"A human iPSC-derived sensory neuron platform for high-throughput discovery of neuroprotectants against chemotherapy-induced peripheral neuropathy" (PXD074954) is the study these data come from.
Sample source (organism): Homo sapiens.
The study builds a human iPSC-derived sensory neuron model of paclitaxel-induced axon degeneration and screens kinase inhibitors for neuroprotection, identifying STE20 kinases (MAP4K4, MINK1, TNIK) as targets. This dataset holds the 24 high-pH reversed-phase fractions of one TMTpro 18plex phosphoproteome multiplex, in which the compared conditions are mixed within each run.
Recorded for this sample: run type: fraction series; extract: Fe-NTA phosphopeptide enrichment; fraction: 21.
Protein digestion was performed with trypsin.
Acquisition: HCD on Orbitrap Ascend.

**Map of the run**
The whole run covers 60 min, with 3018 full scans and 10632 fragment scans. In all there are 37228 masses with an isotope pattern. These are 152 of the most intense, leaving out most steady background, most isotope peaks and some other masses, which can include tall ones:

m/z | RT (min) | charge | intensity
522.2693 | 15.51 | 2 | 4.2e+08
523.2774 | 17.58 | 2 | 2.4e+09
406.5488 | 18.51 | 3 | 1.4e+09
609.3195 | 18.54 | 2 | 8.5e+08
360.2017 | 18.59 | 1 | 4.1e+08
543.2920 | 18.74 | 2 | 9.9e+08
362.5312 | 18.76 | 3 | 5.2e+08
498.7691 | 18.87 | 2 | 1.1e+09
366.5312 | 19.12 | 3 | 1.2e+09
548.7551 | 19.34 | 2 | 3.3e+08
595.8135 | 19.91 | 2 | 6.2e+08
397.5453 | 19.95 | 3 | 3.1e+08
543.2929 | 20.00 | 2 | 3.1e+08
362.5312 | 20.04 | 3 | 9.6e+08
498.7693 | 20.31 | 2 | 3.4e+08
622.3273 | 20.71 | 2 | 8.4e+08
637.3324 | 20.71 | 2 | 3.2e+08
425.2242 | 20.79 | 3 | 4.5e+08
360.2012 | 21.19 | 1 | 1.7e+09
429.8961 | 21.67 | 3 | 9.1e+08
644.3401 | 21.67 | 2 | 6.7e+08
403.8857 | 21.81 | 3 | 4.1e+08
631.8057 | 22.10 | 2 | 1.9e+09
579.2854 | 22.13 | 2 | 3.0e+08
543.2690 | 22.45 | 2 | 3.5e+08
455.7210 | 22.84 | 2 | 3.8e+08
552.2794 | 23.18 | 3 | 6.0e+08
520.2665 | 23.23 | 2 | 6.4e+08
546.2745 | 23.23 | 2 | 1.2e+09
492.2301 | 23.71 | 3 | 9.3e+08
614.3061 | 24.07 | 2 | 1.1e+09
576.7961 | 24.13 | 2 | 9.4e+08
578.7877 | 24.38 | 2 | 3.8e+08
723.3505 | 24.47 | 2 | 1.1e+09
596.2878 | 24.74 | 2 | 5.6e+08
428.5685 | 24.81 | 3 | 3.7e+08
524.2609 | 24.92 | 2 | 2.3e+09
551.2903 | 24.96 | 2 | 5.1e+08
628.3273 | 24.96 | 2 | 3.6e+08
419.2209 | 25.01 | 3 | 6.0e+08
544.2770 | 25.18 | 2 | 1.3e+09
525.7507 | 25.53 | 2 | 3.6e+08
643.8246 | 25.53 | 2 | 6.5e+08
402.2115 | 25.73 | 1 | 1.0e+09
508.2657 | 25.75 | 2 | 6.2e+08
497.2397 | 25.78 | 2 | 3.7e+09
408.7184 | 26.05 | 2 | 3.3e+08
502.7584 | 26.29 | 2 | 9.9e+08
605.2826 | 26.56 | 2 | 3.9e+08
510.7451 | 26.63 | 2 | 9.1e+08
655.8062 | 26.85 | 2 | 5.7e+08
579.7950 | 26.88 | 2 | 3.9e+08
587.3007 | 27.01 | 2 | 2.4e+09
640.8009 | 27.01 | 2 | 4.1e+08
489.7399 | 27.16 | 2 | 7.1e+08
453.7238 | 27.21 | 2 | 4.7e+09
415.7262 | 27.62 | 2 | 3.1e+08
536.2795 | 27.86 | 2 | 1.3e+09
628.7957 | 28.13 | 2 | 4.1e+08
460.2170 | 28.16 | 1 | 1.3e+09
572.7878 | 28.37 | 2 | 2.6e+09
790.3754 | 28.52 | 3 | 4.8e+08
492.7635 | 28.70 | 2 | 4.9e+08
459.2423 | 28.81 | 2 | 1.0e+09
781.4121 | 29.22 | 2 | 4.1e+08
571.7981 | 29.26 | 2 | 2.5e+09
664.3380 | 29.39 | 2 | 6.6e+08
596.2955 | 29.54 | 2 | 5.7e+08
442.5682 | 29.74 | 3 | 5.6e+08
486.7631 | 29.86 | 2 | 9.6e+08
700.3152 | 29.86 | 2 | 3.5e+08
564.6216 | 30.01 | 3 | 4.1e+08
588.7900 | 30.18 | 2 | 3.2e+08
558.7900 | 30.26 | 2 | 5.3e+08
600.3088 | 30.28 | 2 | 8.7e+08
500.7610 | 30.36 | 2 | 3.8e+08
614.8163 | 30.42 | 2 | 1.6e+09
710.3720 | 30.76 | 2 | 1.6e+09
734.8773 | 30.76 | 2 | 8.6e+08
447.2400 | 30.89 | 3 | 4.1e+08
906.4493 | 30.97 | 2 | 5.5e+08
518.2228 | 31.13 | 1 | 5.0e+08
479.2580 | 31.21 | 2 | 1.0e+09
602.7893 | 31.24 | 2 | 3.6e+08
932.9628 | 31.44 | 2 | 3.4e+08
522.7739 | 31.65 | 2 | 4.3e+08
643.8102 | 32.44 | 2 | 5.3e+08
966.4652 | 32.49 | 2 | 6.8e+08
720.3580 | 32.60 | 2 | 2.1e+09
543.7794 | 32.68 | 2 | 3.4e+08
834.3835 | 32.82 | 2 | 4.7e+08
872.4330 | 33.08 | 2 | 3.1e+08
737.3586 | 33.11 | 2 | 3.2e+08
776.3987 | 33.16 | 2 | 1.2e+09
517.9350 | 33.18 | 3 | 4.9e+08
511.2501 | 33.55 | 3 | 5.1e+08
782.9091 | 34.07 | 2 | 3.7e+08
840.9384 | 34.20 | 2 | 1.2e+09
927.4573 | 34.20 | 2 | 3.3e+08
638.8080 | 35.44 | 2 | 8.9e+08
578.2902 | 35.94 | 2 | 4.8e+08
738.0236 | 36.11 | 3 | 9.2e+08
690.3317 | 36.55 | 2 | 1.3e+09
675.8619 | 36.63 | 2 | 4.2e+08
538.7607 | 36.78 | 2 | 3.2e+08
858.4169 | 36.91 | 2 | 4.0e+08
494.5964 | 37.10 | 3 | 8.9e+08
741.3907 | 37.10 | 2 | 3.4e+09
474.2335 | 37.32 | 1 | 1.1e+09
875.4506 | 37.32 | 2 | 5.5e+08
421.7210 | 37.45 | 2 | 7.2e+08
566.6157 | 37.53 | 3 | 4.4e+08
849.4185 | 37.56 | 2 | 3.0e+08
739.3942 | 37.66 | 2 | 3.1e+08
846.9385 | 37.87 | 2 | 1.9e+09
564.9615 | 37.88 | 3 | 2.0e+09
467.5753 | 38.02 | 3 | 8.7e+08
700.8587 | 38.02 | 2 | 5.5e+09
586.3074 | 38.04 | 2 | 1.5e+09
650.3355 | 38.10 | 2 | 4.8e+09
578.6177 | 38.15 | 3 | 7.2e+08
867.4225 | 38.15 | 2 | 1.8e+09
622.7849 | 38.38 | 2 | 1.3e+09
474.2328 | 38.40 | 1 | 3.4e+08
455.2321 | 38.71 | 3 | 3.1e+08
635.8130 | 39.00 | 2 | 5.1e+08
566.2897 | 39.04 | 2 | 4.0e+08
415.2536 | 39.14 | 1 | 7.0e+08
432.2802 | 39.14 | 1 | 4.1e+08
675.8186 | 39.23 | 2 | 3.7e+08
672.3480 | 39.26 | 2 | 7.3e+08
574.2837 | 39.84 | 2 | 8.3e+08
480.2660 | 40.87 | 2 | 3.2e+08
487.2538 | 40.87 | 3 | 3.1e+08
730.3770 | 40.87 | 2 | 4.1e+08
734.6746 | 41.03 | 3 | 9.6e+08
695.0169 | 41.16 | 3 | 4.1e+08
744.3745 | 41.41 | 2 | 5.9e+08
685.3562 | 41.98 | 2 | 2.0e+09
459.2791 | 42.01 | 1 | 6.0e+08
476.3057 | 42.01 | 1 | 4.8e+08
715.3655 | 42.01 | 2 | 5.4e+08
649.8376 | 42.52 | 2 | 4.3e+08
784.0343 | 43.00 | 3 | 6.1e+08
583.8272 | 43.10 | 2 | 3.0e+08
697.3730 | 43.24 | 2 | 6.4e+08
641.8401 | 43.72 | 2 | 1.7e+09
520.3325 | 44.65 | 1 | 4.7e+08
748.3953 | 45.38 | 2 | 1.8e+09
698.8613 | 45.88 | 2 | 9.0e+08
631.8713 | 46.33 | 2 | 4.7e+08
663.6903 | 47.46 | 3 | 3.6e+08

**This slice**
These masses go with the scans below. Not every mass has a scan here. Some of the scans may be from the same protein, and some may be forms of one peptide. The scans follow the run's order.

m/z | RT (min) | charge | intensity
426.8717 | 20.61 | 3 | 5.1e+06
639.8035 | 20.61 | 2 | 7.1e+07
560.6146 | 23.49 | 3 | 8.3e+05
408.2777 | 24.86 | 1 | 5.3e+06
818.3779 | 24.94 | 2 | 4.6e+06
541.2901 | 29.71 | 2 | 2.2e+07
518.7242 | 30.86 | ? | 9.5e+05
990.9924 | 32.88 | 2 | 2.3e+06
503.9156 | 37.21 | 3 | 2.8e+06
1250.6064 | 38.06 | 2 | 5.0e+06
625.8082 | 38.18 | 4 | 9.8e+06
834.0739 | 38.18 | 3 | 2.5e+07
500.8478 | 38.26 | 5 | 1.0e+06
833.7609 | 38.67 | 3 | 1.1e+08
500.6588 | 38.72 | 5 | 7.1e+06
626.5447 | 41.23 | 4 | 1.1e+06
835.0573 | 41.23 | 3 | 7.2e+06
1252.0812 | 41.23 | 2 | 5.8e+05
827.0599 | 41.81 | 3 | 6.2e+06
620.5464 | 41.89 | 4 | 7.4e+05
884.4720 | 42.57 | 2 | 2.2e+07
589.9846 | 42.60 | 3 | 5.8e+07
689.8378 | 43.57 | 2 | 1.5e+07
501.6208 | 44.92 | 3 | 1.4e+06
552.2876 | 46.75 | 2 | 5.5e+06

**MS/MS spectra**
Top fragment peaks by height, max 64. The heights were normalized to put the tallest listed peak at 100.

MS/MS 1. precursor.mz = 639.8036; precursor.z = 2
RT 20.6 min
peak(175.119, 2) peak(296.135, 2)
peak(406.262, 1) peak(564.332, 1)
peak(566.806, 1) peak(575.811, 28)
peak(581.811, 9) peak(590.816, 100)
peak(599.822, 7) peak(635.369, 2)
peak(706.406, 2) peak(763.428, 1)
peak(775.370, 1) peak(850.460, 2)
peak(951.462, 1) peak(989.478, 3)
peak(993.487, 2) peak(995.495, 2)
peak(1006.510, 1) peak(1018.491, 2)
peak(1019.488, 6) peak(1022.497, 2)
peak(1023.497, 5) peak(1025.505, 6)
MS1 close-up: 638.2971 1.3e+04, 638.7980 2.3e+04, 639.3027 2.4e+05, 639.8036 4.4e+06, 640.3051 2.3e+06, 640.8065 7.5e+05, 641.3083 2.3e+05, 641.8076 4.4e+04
Potential peptides:
- [+304.2071]-TSAAAGSSS[+79.9663]R | 55%
- [+304.2071]-TSAAAGSS[+79.9663]SR | 40%
Identified fragments, taking the likeliest candidate: 175.119 (y1) | 406.262 (b1) | 564.332 (b3) | 590.816 (precursor-H3PO4^2+) | 635.369 (b4) | 706.406 (b5) | 763.428 (b6) | 775.370 (y9-H3PO4) | 850.460 (b7) | 1006.510 (b9-H3PO4)

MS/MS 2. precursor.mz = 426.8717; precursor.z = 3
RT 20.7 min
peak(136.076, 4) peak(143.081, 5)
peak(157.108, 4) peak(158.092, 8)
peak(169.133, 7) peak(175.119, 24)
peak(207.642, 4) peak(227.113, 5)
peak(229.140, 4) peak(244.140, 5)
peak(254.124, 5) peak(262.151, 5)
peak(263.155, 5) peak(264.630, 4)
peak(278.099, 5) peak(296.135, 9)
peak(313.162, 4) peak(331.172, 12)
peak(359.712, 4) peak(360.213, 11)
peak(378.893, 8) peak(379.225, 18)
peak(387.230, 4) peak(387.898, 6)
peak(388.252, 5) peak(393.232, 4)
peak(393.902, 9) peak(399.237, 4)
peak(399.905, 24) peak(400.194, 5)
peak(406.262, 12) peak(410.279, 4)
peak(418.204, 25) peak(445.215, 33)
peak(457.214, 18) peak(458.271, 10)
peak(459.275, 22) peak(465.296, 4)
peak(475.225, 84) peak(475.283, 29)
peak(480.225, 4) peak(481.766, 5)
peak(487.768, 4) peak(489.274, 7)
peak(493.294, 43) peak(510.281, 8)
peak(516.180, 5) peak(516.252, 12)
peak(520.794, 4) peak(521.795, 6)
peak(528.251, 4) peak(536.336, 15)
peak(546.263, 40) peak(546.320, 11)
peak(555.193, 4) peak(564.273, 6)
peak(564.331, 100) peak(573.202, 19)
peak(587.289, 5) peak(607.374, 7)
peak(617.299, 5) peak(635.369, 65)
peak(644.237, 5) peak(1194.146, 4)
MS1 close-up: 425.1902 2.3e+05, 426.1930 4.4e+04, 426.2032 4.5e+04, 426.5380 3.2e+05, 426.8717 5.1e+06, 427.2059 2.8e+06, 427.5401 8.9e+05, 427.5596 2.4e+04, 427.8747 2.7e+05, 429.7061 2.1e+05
Potential peptides:
- [+304.2071]-TSAAAGSSS[+79.9663]R | 50%
- [+304.2071]-TSAAAGSS[+79.9663]SR | 45%
Identified fragments, taking the likeliest candidate: 143.081 (AA internal) | 157.108 (y1-H2O) | 158.092 (y1-NH3) | 175.119 (y1) | 244.140 (y2-H3PO4) | 278.099 (y5-H2O^2+) | 331.172 (y3-H3PO4) | 406.262 (b1) | 418.204 (y4-H3PO4) | 465.296 (a2) | 475.225 (y5-H3PO4) | 475.283 (b2-H2O) | 493.294 (b2) | 516.180 (y4) | 536.336 (a3) | 546.263 (y6-H3PO4) | 546.320 (b3-H2O) | 555.193 (y5-H2O) | 564.331 (b3) | 573.202 (y5) | 607.374 (a4) | 617.299 (y7-H3PO4) | 635.369 (b4) | 644.237 (y6)

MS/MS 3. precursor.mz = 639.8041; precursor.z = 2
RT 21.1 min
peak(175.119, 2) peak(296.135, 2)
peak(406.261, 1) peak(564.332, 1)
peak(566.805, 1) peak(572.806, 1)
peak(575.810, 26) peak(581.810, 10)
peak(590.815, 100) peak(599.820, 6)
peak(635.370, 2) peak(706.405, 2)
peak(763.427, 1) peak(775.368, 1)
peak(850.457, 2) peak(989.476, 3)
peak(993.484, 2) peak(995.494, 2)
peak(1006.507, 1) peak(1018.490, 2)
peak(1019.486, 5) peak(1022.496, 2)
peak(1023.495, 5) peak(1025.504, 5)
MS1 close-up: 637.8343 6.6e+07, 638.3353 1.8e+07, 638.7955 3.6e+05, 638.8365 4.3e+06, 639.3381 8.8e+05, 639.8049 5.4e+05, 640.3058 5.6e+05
Potential peptides:
- [+304.2071]-TSAAAGSSS[+79.9663]R | 55%
- [+304.2071]-TSAAAGSS[+79.9663]SR | 40%
Identified fragments, taking the likeliest candidate: 175.119 (y1) | 406.261 (b1) | 564.332 (b3) | 590.815 (precursor-H3PO4^2+) | 635.370 (b4) | 706.405 (b5) | 763.427 (b6) | 775.368 (y9-H3PO4) | 850.457 (b7) | 1006.507 (b9-H3PO4)

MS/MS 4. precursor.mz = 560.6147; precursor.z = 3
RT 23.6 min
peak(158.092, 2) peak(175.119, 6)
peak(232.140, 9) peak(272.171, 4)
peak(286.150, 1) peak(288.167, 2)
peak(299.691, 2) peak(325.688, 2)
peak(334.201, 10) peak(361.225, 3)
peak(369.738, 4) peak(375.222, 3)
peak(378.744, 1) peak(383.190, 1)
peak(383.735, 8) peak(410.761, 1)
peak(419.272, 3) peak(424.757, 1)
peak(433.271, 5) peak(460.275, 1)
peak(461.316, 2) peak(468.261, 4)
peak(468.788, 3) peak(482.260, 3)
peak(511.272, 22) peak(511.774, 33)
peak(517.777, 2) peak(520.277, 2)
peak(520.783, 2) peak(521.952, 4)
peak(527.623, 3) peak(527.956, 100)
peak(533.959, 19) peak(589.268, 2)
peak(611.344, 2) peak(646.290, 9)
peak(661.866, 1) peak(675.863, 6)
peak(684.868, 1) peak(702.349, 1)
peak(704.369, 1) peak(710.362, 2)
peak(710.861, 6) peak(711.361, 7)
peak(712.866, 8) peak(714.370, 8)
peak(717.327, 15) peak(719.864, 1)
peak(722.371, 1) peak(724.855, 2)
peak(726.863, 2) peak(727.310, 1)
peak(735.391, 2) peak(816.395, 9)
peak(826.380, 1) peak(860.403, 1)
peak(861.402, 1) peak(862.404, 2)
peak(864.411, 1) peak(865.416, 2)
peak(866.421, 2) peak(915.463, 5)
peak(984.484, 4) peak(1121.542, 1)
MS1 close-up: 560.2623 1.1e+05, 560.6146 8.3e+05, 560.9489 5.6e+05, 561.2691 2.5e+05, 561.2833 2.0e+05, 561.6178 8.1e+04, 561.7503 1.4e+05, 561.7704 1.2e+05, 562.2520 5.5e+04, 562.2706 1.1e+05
Potential peptides:
- [+304.2071]-RHS[+79.9663]VVAGGGGGEGR | 99%
Identified fragments: 158.092 (y1-NH3) | 175.119 (y1) | 232.140 (y2) | 299.691 (b2^2+) | 334.201 (b3-H3PO4^2+) | 383.190 (b3^2+) | 383.735 (b4-H3PO4^2+) | 433.271 (b5-H3PO4^2+) | 461.316 (b1) | 468.788 (b6-H3PO4^2+) | 482.260 (b5^2+) | 517.777 (b6^2+) | 527.956 (precursor-H3PO4^3+) | 589.268 (y7) | 611.344 (b11-H3PO4^2+) | 646.290 (y8) | 675.863 (b12-H3PO4^2+) | 704.369 (b13-H3PO4^2+) | 717.327 (y9) | 724.855 (b12^2+) | 816.395 (y10) | 915.463 (y11) | 984.484 (y12-H3PO4) | 1121.542 (y13-H3PO4)

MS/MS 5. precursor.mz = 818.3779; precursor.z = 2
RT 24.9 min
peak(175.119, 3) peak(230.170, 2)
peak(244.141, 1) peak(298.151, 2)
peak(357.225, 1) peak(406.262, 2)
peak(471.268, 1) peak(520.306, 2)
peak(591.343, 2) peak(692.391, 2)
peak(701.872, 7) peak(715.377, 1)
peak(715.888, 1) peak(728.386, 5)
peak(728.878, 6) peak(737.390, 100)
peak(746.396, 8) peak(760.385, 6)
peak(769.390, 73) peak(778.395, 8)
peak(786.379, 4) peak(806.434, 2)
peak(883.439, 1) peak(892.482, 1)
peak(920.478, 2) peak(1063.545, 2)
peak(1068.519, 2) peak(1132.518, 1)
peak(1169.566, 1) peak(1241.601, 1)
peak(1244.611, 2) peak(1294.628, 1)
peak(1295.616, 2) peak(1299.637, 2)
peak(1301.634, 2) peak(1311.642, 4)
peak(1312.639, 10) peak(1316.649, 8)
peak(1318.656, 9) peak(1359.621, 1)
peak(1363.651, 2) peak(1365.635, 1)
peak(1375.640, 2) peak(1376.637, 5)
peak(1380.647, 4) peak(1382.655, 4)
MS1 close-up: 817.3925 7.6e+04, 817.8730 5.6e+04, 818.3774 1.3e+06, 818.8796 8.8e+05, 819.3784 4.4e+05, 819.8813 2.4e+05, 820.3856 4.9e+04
Potential peptides:
- [+304.2071]-TNATNNM[+15.9949]NLS[+79.9663]R | 99%
Identified fragments: 175.119 (y1) | 244.141 (y2-H3PO4) | 357.225 (y3-H3PO4) | 406.262 (b1) | 471.268 (y4-H3PO4) | 520.306 (b2) | 591.343 (b3) | 692.391 (b4) | 769.390 (precursor-H3PO4^2+) | 786.379 (precursor-CH4SO^2+) | 806.434 (b5) | 892.482 (a6) | 920.478 (b6) | 1132.518 (y10-H3PO4) | 1294.628 (b9) | 1363.651 (b10-H3PO4)

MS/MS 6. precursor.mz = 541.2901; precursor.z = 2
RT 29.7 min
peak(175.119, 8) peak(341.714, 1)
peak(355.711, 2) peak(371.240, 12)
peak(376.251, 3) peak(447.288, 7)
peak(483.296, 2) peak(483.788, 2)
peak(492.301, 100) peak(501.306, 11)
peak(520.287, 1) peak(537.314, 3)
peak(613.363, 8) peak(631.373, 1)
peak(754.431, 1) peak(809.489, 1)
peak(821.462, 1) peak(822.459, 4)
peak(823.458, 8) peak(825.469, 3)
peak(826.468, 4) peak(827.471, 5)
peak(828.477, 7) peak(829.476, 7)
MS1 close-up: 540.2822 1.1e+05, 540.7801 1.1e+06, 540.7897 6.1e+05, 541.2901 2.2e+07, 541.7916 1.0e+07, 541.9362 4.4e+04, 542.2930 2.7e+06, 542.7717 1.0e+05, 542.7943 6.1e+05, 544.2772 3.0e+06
Potential peptides:
- [+304.2071]-AAPS[+79.9663]PVR | 98%
Identified fragments: 175.119 (y1) | 371.240 (y3) | 376.251 (b1) | 447.288 (b2) | 492.301 (precursor-H3PO4^2+) | 537.314 (y5-H3PO4) | 613.363 (b4-H3PO4) | 809.489 (b6-H3PO4)

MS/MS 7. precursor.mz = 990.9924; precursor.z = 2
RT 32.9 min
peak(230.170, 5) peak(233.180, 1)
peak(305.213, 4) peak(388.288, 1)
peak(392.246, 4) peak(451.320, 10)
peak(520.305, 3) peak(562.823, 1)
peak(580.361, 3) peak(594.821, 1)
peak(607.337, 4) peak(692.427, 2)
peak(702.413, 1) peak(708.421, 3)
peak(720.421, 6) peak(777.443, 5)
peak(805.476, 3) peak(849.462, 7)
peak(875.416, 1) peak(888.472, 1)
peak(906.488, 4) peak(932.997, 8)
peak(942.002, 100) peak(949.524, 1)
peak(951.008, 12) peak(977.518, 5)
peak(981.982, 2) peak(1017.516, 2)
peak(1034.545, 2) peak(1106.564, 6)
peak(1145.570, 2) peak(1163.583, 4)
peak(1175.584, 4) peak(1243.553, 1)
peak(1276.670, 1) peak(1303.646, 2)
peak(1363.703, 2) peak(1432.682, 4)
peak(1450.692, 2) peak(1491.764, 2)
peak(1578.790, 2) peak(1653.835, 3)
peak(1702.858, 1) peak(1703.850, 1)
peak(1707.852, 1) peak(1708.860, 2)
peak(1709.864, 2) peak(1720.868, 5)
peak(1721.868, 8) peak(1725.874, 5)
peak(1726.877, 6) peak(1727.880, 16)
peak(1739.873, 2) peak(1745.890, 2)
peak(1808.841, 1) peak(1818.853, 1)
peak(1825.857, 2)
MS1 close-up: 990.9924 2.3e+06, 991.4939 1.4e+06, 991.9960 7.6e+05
Potential peptides:
- [+304.2071]-SQSIEQES[+79.9663]QEK[+304.2071] | 99%
Identified fragments: 305.213 (tag ion) | 392.246 (b1) | 451.320 (y1) | 520.305 (b2) | 580.361 (y2) | 607.337 (b3) | 692.427 (a4) | 702.413 (b4-H2O) | 708.421 (y3) | 720.421 (b4) | 777.443 (y4-H3PO4) | 849.462 (b5) | 875.416 (y4) | 906.488 (y5-H3PO4) | 942.002 (precursor-H3PO4^2+) | 949.524 (a6) | 977.518 (b6) | 981.982 (precursor-H2O^2+) | 1034.545 (y6-H3PO4) | 1106.564 (b7) | 1163.583 (y7-H3PO4) | 1175.584 (b8-H3PO4) | 1243.553 (y7-H2O) | 1276.670 (y8-H3PO4) | 1303.646 (b9-H3PO4) | 1363.703 (y9-H3PO4) | 1432.682 (b10-H3PO4) | 1491.764 (y10-H3PO4)

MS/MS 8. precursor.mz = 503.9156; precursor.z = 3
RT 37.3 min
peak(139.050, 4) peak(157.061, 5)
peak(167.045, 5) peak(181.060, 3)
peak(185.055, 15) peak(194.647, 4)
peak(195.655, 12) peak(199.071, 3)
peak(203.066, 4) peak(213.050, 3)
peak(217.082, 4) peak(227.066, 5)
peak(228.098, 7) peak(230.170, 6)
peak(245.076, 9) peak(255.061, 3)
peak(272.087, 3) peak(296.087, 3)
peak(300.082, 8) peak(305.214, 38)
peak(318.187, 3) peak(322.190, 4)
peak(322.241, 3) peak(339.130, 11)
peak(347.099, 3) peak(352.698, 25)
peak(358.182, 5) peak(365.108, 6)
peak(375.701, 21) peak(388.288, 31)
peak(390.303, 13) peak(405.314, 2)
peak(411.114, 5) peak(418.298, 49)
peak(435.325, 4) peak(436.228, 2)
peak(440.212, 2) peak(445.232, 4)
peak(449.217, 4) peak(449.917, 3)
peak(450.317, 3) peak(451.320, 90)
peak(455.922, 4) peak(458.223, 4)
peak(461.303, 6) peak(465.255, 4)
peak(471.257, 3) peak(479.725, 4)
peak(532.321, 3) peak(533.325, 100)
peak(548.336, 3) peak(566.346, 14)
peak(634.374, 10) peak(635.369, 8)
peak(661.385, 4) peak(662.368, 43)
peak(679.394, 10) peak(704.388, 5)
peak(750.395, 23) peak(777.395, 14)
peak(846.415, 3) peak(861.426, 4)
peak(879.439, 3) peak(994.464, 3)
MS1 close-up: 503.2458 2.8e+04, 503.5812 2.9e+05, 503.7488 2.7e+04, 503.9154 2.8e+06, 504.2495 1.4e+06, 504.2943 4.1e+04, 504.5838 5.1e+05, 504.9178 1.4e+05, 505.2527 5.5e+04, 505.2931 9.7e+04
Potential peptides:
- [+304.2071]-LDEDS[+79.9663]DK[+304.2071] | 55%
- [+304.2071]-LDES[+79.9663]DDK[+304.2071] | 20%
Identified fragments, taking the likeliest candidate: 217.082 (DE-CO internal) | 227.066 (DE-H2O internal) | 245.076 (DE internal) | 305.214 (tag ion) | 318.187 (y3-H3PO4^2+) | 375.701 (y4-H3PO4^2+) | 390.303 (a1) | 418.298 (b1) | 451.320 (y1) | 471.257 (precursor-H3PO4^3+) | 533.325 (b2) | 548.336 (y2-H2O) | 566.346 (y2) | 634.374 (a3) | 635.369 (y3-H3PO4) | 662.368 (b3) | 750.395 (y4-H3PO4) | 777.395 (b4) | 846.415 (b5-H3PO4) | 879.439 (y5-H3PO4) | 994.464 (y6-H3PO4)

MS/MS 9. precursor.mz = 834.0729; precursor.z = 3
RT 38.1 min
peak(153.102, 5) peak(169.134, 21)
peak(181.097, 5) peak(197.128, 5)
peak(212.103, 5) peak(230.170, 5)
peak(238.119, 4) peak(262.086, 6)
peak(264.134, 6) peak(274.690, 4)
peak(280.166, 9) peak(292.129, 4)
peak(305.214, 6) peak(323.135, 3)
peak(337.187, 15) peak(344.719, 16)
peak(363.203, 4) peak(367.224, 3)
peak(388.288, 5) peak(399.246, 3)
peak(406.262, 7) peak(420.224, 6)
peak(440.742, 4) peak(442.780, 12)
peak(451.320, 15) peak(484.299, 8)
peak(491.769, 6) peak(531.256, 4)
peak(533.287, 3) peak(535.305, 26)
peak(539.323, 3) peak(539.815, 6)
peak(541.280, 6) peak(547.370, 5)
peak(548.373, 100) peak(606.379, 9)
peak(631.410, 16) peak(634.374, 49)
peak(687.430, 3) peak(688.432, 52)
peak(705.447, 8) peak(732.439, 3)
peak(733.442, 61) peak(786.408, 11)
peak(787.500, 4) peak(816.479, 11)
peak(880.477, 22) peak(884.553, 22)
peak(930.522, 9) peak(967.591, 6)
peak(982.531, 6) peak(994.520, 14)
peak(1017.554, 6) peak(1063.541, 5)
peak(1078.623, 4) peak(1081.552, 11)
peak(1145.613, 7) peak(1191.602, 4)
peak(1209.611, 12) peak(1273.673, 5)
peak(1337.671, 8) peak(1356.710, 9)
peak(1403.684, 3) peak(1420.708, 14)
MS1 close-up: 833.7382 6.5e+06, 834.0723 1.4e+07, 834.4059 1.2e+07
Potential peptides:
- [+304.2071]-TEVVM[+15.9949]NSQQT[+79.9663]PVGT[+79.9663]PK[+304.2071] | 99%
Identified fragments: 169.134 (PV-CO internal) | 197.128 (PV internal) | 262.086 (M[+15.9949]N internal) | 274.690 (y2^2+) | 305.214 (tag ion) | 344.719 (y4-H3PO4^2+) | 406.262 (b1) | 442.780 (y6-H3PO4^2+) | 451.320 (y1) | 491.769 (y6^2+) | 533.287 (y7-H3PO4^2+) | 535.305 (b2) | 548.373 (y2) | 606.379 (a3) | 631.410 (y3-H3PO4) | 634.374 (b3) | 688.432 (y4-H3PO4) | 705.447 (a4) | 733.442 (b4) | 786.408 (y4) | 787.500 (y5-H3PO4) | 816.479 (b5-CH4SO) | 880.477 (b5) | 884.553 (y6-H3PO4) | 930.522 (b6-CH4SO) | 982.531 (y6) | 994.520 (b6) | 1017.554 (b7-CH4SO) | 1063.541 (b7-H2O) | 1081.552 (b7) | 1145.613 (b8-CH4SO) | 1191.602 (b8-H2O) | 1209.611 (b8) | 1273.673 (b9-CH4SO) | 1337.671 (b9) | 1420.708 (b10-H3PO4)

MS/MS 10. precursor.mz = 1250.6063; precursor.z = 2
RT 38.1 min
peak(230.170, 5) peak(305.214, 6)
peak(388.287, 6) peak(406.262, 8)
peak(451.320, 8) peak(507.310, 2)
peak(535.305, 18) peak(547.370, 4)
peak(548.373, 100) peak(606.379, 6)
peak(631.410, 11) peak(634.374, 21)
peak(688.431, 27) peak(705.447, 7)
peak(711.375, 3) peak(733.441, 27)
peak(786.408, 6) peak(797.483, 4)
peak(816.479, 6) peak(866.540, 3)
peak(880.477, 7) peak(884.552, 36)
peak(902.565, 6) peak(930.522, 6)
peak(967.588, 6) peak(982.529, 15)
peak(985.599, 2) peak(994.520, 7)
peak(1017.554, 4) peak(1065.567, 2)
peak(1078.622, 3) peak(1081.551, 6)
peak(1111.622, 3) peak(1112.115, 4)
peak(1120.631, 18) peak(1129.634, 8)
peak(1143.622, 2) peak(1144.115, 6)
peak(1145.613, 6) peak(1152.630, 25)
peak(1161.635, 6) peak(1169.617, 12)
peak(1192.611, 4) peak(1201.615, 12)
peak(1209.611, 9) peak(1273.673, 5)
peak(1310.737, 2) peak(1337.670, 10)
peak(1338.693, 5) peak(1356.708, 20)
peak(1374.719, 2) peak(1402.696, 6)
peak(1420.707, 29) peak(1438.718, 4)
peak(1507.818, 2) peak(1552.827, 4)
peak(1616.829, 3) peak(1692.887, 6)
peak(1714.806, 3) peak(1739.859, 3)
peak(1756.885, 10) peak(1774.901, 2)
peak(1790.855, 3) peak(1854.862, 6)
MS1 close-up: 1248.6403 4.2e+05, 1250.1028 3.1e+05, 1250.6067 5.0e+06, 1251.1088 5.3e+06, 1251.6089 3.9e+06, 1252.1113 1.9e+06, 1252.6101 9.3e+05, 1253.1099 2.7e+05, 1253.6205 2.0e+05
Same neutral mass as scan 9, at another charge and at about the same time. The peaks in common include that scan's b6, b7, b8, b9, y1, y2, y4 and y6.
Potential peptides:
- [+304.2071]-TEVVM[+15.9949]NSQQT[+79.9663]PVGT[+79.9663]PK[+304.2071] | 99%
Identified fragments: 305.214 (tag ion) | 406.262 (b1) | 451.320 (y1) | 507.310 (a2) | 535.305 (b2) | 548.373 (y2) | 606.379 (a3) | 631.410 (y3-H3PO4) | 634.374 (b3) | 688.431 (y4-H3PO4) | 705.447 (a4) | 711.375 (y3-H2O) | 733.441 (b4) | 786.408 (y4) | 816.479 (b5-CH4SO) | 880.477 (b5) | 884.552 (y6-H3PO4) | 930.522 (b6-CH4SO) | 982.529 (y6) | 994.520 (b6) | 1017.554 (b7-CH4SO) | 1065.567 (y7-H3PO4) | 1081.551 (b7) | 1145.613 (b8-CH4SO) | 1201.615 (precursor-H3PO4^2+) | 1209.611 (b8) | 1273.673 (b9-CH4SO) | 1337.670 (b9) | 1420.707 (b10-H3PO4) | 1616.829 (b12-H3PO4) | 1714.806 (b12) | 1854.862 (b14-H3PO4)

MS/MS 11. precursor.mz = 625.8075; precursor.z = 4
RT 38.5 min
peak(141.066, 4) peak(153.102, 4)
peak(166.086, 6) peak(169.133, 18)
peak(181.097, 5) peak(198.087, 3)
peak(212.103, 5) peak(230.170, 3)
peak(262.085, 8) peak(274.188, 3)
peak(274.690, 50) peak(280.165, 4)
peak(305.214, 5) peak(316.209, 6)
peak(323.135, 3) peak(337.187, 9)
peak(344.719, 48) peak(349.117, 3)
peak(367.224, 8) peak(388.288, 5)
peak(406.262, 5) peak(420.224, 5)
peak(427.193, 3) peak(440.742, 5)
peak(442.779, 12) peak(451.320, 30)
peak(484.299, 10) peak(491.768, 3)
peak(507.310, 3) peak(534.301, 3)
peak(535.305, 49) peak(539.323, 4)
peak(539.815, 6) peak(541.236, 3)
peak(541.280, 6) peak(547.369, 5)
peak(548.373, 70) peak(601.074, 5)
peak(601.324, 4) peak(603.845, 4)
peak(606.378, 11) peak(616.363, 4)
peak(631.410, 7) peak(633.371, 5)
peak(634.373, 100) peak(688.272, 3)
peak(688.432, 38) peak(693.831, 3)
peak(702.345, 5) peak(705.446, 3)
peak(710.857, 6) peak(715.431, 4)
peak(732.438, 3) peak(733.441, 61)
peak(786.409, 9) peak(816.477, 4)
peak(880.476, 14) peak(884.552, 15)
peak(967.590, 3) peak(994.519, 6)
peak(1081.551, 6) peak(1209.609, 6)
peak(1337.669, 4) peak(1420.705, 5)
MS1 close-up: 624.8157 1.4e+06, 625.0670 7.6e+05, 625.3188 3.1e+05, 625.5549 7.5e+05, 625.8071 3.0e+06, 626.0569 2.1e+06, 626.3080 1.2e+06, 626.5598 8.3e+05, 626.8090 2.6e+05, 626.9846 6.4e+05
Same neutral mass as scan 10, at another charge and at about the same time. Shared peaks include scan 10's b5, b6, b7, b8, b9, y1, y2 and y4.
Potential peptides:
- [+304.2071]-TEVVM[+15.9949]NSQQT[+79.9663]PVGT[+79.9663]PK[+304.2071] | 99%
Identified fragments: 262.085 (M[+15.9949]N internal) | 274.690 (y2^2+) | 305.214 (tag ion) | 316.209 (y3-H3PO4^2+) | 344.719 (y4-H3PO4^2+) | 349.117 (M[+15.9949]NS internal) | 406.262 (b1) | 442.779 (y6-H3PO4^2+) | 451.320 (y1) | 491.768 (y6^2+) | 507.310 (a2) | 535.305 (b2) | 548.373 (y2) | 606.378 (a3) | 616.363 (b3-H2O) | 631.410 (y3-H3PO4) | 634.373 (b3) | 688.432 (y4-H3PO4) | 705.446 (a4) | 715.431 (b4-H2O) | 733.441 (b4) | 786.409 (y4) | 816.477 (b5-CH4SO) | 880.476 (b5) | 884.552 (y6-H3PO4) | 994.519 (b6) | 1081.551 (b7) | 1209.609 (b8) | 1337.669 (b9) | 1420.705 (b10-H3PO4)

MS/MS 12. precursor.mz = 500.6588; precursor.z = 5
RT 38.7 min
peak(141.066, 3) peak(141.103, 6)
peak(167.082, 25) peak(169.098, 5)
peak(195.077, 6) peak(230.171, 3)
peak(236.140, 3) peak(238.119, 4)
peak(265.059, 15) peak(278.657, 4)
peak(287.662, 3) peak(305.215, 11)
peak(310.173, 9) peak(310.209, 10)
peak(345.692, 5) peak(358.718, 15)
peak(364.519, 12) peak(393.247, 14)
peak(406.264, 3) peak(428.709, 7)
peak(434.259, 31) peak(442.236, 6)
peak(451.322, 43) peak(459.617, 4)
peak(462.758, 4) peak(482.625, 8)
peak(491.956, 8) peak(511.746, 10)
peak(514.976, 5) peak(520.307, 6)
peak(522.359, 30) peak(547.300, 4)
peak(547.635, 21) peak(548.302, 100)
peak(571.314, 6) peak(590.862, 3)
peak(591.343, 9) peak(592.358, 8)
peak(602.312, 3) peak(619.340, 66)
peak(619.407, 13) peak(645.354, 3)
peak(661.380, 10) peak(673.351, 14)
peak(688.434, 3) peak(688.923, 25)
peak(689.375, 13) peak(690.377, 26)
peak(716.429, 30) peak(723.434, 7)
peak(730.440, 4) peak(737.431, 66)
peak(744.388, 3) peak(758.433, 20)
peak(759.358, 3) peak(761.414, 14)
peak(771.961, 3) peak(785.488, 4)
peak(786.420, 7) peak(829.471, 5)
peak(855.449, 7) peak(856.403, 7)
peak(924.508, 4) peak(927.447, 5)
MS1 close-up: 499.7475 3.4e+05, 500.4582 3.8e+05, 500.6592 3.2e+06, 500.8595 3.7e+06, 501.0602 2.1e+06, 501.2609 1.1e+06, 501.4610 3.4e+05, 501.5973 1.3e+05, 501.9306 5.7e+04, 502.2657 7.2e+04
Potential peptides:
- [+304.2071]-ENAAAPS[+79.9663]PVRAPAPS[+79.9663]PAK[+304.2071] | 99%
Identified fragments: 141.103 (AP-CO internal) | 169.098 (AP internal) | 265.059 (PS[+79.9663] internal) | 305.215 (tag ion) | 310.209 (y3^2+) | 393.247 (y5-H3PO4^2+) | 406.264 (a1) | 434.259 (b1) | 442.236 (y5^2+) | 451.322 (y1) | 520.307 (a2) | 522.359 (y2) | 548.302 (b2) | 590.862 (y9-H3PO4^2+) | 591.343 (a3) | 592.358 (PVRAPA internal) | 602.312 (b3-NH3) | 619.340 (b3) | 619.407 (y3) | 673.351 (b4-NH3) | 688.434 (y4-H3PO4) | 688.923 (y11-H3PO4^2+) | 690.377 (b4) | 744.388 (b5-NH3) | 761.414 (b5) | 785.488 (y5-H3PO4)

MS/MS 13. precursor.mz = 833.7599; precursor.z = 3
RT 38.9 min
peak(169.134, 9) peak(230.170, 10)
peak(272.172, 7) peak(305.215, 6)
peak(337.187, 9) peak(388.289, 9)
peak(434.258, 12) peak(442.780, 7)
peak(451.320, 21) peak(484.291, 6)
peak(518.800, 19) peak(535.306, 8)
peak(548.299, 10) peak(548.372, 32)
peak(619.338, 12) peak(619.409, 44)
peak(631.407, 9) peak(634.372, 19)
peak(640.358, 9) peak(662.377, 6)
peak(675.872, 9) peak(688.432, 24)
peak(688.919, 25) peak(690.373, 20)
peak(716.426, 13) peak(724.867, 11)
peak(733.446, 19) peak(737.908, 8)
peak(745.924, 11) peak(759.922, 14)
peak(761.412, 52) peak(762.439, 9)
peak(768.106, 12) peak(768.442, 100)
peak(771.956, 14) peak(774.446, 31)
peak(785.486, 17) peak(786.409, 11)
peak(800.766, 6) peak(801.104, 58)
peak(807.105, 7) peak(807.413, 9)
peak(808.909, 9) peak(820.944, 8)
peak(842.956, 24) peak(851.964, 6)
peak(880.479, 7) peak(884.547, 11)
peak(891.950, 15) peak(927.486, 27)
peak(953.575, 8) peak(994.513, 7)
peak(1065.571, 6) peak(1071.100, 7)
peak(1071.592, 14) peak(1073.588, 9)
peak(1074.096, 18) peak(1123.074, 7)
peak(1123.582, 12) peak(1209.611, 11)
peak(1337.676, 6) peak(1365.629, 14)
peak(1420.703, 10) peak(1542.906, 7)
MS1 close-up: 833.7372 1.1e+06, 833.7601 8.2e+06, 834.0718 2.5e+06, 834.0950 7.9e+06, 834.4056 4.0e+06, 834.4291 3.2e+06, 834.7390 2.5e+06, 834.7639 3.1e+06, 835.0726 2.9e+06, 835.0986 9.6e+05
The same neutral mass as scan 12, in a different charge state and at about the same time. Recurring here: scan 12's b1, b2, b3, b4, b5, y1 and y3.
Potential peptides:
- [+304.2071]-ENAAAPS[+79.9663]PVRAPAPS[+79.9663]PAK[+304.2071] | 99%
Identified fragments: 305.215 (tag ion) | 337.187 (APAP internal) | 434.258 (b1) | 451.320 (y1) | 548.299 (b2) | 619.338 (b3) | 619.409 (y3) | 640.358 (b10-H3PO4^2+) | 662.377 (a4) | 675.872 (b11-H3PO4^2+) | 688.432 (y4-H3PO4) | 688.919 (y11-H3PO4^2+) | 690.373 (b4) | 724.867 (b11^2+) | 737.908 (y11^2+) | 759.922 (b13-H3PO4^2+) | 761.412 (b5) | 785.486 (y5-H3PO4) | 786.409 (y4) | 801.104 (precursor-H3PO4^3+) | 808.909 (b13^2+) | 820.944 (y13-H3PO4^2+) | 891.950 (b15-H3PO4^2+) | 927.486 (b7-H3PO4) | 953.575 (y7-H3PO4)

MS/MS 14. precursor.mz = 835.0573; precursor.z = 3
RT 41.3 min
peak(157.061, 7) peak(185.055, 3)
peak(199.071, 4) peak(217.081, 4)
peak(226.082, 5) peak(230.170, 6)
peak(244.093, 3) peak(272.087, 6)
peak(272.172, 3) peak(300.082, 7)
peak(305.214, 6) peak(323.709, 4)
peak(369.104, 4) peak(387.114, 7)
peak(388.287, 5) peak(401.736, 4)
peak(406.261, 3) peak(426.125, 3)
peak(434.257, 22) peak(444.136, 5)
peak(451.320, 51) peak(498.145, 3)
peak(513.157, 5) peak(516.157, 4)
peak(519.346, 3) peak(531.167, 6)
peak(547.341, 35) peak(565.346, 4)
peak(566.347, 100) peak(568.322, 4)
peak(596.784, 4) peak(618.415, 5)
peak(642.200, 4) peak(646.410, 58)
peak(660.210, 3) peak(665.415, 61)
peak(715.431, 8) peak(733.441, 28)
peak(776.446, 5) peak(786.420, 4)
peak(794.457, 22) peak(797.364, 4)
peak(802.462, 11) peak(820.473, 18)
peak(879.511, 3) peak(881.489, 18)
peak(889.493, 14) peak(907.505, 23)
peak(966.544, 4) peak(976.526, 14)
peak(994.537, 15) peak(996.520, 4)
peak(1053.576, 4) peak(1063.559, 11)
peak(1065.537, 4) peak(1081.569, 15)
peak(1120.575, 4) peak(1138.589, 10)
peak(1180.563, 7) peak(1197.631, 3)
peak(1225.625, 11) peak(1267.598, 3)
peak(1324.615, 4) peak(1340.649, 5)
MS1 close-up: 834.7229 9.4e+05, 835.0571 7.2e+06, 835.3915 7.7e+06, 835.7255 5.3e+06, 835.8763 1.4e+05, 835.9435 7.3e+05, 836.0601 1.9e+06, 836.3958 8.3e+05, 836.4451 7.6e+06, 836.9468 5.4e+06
Potential peptides:
- [+304.2071]-ELVSSSSSGSDS[+79.9663]DSEVDK[+304.2071] | 99%
Identified fragments: 199.071 (SE-H2O internal) | 217.081 (SE internal) | 305.214 (tag ion) | 406.261 (a1) | 434.257 (b1) | 451.320 (y1) | 519.346 (a2) | 547.341 (b2) | 566.347 (y2) | 618.415 (a3) | 646.410 (b3) | 665.415 (y3) | 715.431 (b4-H2O) | 733.441 (b4) | 776.446 (y4-H2O) | 794.457 (y4) | 802.462 (b5-H2O) | 820.473 (b5) | 879.511 (a6) | 881.489 (y5) | 889.493 (b6-H2O) | 907.505 (b6) | 966.544 (a7) | 976.526 (b7-H2O) | 994.537 (b7) | 996.520 (y6) | 1053.576 (a8) | 1063.559 (b8-H2O) | 1065.537 (y7-H3PO4) | 1081.569 (b8) | 1120.575 (b9-H2O) | 1138.589 (b9) | 1180.563 (y8-H3PO4) | 1197.631 (a10) | 1225.625 (b10) | 1267.598 (y9-H3PO4) | 1324.615 (y10-H3PO4) | 1340.649 (b11)

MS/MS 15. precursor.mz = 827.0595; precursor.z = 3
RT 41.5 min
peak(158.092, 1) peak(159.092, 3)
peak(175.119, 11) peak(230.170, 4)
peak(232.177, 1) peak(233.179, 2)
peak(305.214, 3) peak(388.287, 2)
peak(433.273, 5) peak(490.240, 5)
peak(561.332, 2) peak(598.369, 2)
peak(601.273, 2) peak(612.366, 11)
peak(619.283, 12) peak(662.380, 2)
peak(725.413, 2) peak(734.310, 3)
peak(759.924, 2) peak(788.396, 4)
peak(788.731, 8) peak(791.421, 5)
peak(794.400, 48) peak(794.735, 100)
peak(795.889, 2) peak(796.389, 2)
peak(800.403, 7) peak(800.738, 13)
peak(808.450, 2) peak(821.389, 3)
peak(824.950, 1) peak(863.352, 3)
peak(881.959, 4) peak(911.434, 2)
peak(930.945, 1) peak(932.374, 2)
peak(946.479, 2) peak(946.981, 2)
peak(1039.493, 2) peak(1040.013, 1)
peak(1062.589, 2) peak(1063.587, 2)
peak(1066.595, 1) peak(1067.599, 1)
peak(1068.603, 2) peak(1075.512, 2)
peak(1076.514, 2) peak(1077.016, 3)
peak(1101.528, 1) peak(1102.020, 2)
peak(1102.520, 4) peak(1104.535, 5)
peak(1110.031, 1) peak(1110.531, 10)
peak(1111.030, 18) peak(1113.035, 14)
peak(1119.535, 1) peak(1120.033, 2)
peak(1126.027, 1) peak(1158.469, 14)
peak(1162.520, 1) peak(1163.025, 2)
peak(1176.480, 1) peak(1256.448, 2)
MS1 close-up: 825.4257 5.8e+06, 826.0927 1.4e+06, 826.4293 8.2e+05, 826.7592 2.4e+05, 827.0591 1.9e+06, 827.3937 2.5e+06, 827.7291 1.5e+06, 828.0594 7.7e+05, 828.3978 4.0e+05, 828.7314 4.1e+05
Potential peptides:
- [+304.2071]-QQTEK[+304.2071]PES[+79.9663]EDEWER | 99%
Identified fragments: 158.092 (y1-NH3) | 159.092 (W immonium) | 175.119 (y1) | 305.214 (tag ion) | 433.273 (b1) | 490.240 (y3) | 561.332 (b2) | 601.273 (y4-H2O) | 612.366 (b5^2+) | 619.283 (y4) | 662.380 (b3) | 725.413 (b7^2+) | 734.310 (y5) | 759.924 (b8-H3PO4^2+) | 791.421 (b4) | 794.400 (precursor-H3PO4^3+) | 794.735 (precursor-H3PO4^3+ 13C) | 795.889 (y10-H3PO4^2+) | 796.389 (y10-H3PO4^2+ 13C) | 800.403 (b8-NH3^2+) | 821.389 (precursor-NH3^3+) | 863.352 (y6) | 881.959 (b10-H3PO4^2+) | 930.945 (b10^2+) | 932.374 (y7-H3PO4) | 946.479 (b11-H3PO4^2+) | 946.981 (b11-H3PO4^2+ 13C) | 1158.469 (y9-H3PO4) | 1256.448 (y9)

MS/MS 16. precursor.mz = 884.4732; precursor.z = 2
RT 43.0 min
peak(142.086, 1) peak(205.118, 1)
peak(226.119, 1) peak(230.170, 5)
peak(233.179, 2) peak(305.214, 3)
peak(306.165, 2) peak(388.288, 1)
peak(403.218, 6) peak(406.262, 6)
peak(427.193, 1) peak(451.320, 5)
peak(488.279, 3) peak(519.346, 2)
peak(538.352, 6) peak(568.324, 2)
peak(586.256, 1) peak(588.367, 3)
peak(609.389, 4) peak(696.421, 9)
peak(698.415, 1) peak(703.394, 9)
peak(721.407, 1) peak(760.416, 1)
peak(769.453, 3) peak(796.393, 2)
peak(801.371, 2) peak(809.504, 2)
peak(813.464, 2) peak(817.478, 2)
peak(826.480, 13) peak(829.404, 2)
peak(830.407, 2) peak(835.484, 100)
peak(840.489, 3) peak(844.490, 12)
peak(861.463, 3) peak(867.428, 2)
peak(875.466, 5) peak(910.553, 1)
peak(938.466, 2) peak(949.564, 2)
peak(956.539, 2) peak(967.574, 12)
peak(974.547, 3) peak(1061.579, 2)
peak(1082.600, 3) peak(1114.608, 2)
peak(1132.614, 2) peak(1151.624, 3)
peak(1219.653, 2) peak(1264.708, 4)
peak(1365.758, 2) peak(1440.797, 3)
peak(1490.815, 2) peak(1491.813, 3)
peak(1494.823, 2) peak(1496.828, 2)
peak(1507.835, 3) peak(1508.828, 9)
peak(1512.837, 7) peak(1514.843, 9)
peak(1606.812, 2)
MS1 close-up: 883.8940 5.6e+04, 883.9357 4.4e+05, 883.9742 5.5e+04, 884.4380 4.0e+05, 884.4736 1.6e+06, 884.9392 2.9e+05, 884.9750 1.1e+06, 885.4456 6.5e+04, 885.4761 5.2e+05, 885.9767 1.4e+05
Potential peptides:
- [+304.2071]-TIS[+79.9663]DGTISASK[+304.2071] | 99%
Identified fragments: 305.214 (tag ion) | 406.262 (b1) | 451.320 (y1) | 519.346 (b2) | 538.352 (y2) | 588.367 (b3-H3PO4) | 609.389 (y3) | 696.421 (y4) | 703.394 (b4-H3PO4) | 760.416 (b5-H3PO4) | 801.371 (b4) | 809.504 (y5) | 835.484 (precursor-H3PO4^2+) | 861.463 (b6-H3PO4) | 875.466 (precursor-H2O^2+) | 910.553 (y6) | 949.564 (y7-H2O) | 967.574 (y7) | 974.547 (b7-H3PO4) | 1061.579 (b8-H3PO4) | 1082.600 (y8) | 1132.614 (b9-H3PO4) | 1151.624 (y9-H3PO4) | 1219.653 (b10-H3PO4) | 1264.708 (y10-H3PO4)

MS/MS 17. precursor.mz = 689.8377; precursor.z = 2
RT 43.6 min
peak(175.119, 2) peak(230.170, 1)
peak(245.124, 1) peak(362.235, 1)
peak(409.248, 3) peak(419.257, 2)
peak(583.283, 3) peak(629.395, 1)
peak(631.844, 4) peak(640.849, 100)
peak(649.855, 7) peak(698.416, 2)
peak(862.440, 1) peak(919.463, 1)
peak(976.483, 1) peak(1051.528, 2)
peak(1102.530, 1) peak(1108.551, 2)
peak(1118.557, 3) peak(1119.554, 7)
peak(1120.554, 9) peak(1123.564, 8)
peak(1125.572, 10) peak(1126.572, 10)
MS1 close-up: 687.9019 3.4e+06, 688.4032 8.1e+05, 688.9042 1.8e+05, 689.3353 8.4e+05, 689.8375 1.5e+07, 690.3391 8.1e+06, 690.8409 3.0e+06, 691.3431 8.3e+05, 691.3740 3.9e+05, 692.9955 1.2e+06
Potential peptides:
- [+304.2071]-GGPIS[+79.9663]FSSSR | 95%
Identified fragments: 175.119 (y1) | 245.124 (y2-NH3) | 362.235 (b1) | 419.257 (b2) | 583.283 (y5) | 629.395 (b4) | 640.849 (precursor-H3PO4^2+) | 698.416 (b5-H3PO4) | 862.440 (y8-H3PO4) | 919.463 (y9-H3PO4)

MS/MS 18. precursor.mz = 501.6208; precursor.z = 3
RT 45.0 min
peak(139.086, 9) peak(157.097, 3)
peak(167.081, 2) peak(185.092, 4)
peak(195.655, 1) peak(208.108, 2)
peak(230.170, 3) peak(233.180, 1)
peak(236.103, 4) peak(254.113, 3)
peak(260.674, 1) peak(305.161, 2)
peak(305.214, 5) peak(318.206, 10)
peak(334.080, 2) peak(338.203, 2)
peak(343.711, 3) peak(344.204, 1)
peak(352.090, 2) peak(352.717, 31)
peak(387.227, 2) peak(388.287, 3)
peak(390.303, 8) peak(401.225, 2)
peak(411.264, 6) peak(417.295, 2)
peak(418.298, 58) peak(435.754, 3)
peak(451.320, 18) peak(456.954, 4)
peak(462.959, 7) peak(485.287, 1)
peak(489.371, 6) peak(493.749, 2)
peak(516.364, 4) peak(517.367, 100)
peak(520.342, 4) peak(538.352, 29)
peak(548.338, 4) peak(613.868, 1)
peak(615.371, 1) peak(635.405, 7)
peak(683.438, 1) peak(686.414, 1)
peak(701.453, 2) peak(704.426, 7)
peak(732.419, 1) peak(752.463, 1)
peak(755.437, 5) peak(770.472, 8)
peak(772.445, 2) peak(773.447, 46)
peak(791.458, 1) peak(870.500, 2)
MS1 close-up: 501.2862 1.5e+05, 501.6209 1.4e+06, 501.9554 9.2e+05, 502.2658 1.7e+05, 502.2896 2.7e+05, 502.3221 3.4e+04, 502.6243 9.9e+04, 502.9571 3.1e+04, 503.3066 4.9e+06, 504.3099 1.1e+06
Potential peptides:
- [+304.2071]-IVPSS[+79.9663]PSK[+304.2071] | 99%
Identified fragments: 157.097 (PS-CO internal) | 167.081 (PS-H2O internal) | 185.092 (PS internal) | 260.674 (y2-H2O^2+) | 305.214 (tag ion) | 318.206 (y3^2+) | 334.080 (PSS[+79.9663]-H2O internal) | 352.090 (PSS[+79.9663] internal) | 352.717 (y4-H3PO4^2+) | 390.303 (a1) | 418.298 (b1) | 451.320 (y1) | 489.371 (a2) | 493.749 (y6^2+) | 517.367 (b2) | 520.342 (y2-H2O) | 538.352 (y2) | 635.405 (y3) | 683.438 (b4-H2O) | 701.453 (b4) | 704.426 (y4-H3PO4) | 770.472 (b5-H3PO4) | 791.458 (y5-H3PO4)

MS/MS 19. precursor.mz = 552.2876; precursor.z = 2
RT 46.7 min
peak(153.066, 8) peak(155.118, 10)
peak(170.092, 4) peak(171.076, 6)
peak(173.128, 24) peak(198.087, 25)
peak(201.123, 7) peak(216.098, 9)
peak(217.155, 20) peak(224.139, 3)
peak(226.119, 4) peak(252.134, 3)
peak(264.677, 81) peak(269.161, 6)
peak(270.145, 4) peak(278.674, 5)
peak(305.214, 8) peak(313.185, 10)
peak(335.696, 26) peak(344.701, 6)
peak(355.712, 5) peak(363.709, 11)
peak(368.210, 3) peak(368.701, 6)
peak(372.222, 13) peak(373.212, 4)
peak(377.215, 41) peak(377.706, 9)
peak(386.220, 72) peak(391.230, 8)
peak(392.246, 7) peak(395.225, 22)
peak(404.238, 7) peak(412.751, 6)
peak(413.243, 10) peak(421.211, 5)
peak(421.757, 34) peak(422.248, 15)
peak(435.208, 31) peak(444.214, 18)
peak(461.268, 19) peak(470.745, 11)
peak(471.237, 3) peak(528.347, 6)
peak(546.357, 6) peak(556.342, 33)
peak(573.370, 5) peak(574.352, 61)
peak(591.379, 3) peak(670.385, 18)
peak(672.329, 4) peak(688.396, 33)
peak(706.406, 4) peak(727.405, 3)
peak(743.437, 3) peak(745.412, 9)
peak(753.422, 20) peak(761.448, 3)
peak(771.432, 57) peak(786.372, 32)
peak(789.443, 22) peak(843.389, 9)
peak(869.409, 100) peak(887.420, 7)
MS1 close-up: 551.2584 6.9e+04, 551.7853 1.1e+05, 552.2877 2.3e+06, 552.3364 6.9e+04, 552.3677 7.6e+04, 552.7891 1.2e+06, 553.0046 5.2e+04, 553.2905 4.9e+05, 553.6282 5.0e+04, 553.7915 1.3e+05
Potential peptides:
- [+304.2071]-SS[+79.9663]LNTVV | 98%
Identified fragments: 217.155 (y2) | 305.214 (tag ion) | 392.246 (b1) | 461.268 (b2-H3PO4) | 574.352 (b3-H3PO4) | 672.329 (b3) | 688.396 (b4-H3PO4) | 786.372 (b4) | 789.443 (b5-H3PO4) | 869.409 (b5-H2O) | 887.420 (b5)

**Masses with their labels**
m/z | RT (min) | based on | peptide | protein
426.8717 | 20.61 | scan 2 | [+304.2071]-TSAAAGSSS[+79.9663]R (site uncertain) | HECTD1
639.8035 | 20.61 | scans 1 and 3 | [+304.2071]-TSAAAGSSS[+79.9663]R (site uncertain) | HECTD1
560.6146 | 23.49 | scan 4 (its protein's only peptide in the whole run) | [+304.2071]-RHS[+79.9663]VVAGGGGGEGR | LARP1 (rests on one peptide)
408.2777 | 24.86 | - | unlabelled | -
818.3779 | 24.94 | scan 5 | [+304.2071]-TNATNNM[+15.9949]NLS[+79.9663]R | HECTD1
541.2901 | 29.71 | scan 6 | [+304.2071]-AAPS[+79.9663]PVR | PALM
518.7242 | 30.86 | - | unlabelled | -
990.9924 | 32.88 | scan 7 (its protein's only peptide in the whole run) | [+304.2071]-SQSIEQES[+79.9663]QEK[+304.2071] | PRPF38B (rests on one peptide)
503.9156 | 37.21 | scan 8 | [+304.2071]-LDEDS[+79.9663]DK[+304.2071] (uncertain) | -
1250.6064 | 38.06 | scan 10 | [+304.2071]-TEVVM[+15.9949]NSQQT[+79.9663]PVGT[+79.9663]PK[+304.2071] | PALM
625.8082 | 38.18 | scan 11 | [+304.2071]-TEVVM[+15.9949]NSQQT[+79.9663]PVGT[+79.9663]PK[+304.2071] | PALM
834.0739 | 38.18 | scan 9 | [+304.2071]-TEVVM[+15.9949]NSQQT[+79.9663]PVGT[+79.9663]PK[+304.2071] | PALM
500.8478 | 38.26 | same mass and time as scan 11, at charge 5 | [+304.2071]-TEVVM[+15.9949]NSQQT[+79.9663]PVGT[+79.9663]PK[+304.2071] | PALM
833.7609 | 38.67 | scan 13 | [+304.2071]-ENAAAPS[+79.9663]PVRAPAPS[+79.9663]PAK[+304.2071] | PALM
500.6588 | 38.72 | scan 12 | [+304.2071]-ENAAAPS[+79.9663]PVRAPAPS[+79.9663]PAK[+304.2071] | PALM
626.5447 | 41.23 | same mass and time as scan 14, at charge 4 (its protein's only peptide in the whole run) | [+304.2071]-ELVSSSSSGSDS[+79.9663]DSEVDK[+304.2071] | SUB1 (rests on one peptide)
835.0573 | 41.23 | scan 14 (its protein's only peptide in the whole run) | [+304.2071]-ELVSSSSSGSDS[+79.9663]DSEVDK[+304.2071] | SUB1 (rests on one peptide)
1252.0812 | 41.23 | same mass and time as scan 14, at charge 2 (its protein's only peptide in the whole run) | [+304.2071]-ELVSSSSSGSDS[+79.9663]DSEVDK[+304.2071] | SUB1 (rests on one peptide)
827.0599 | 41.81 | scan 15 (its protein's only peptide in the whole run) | [+304.2071]-QQTEK[+304.2071]PES[+79.9663]EDEWER | DHX16 (rests on one peptide)
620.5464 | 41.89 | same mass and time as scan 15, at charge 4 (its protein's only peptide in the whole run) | [+304.2071]-QQTEK[+304.2071]PES[+79.9663]EDEWER | DHX16 (rests on one peptide)
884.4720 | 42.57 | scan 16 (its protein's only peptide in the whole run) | [+304.2071]-TIS[+79.9663]DGTISASK[+304.2071] | FNBP1L (rests on one peptide)
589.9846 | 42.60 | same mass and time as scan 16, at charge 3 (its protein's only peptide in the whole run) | [+304.2071]-TIS[+79.9663]DGTISASK[+304.2071] | FNBP1L (rests on one peptide)
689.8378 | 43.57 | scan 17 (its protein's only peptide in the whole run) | [+304.2071]-GGPIS[+79.9663]FSSSR | MYH10 (rests on one peptide)
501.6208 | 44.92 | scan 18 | [+304.2071]-IVPSS[+79.9663]PSK[+304.2071] | ANK2
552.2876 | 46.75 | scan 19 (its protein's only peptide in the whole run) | [+304.2071]-SS[+79.9663]LNTVV | DGCR2 (rests on one peptide)

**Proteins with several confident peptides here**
- Scans 1, 2, 3 and 5: 2 peptides of E3 ubiquitin-protein ligase HECTD1 (HECTD1, Q9ULT8). These scans cover residues 1372-1381 and 1558-1568 of its 2610 residues.
- Scans 6, 9, 10, 11, 12 and 13: 3 peptides of Paralemmin-1 (PALM, O75781). These scans cover residues 110-127 and 132-147 of its 387 residues.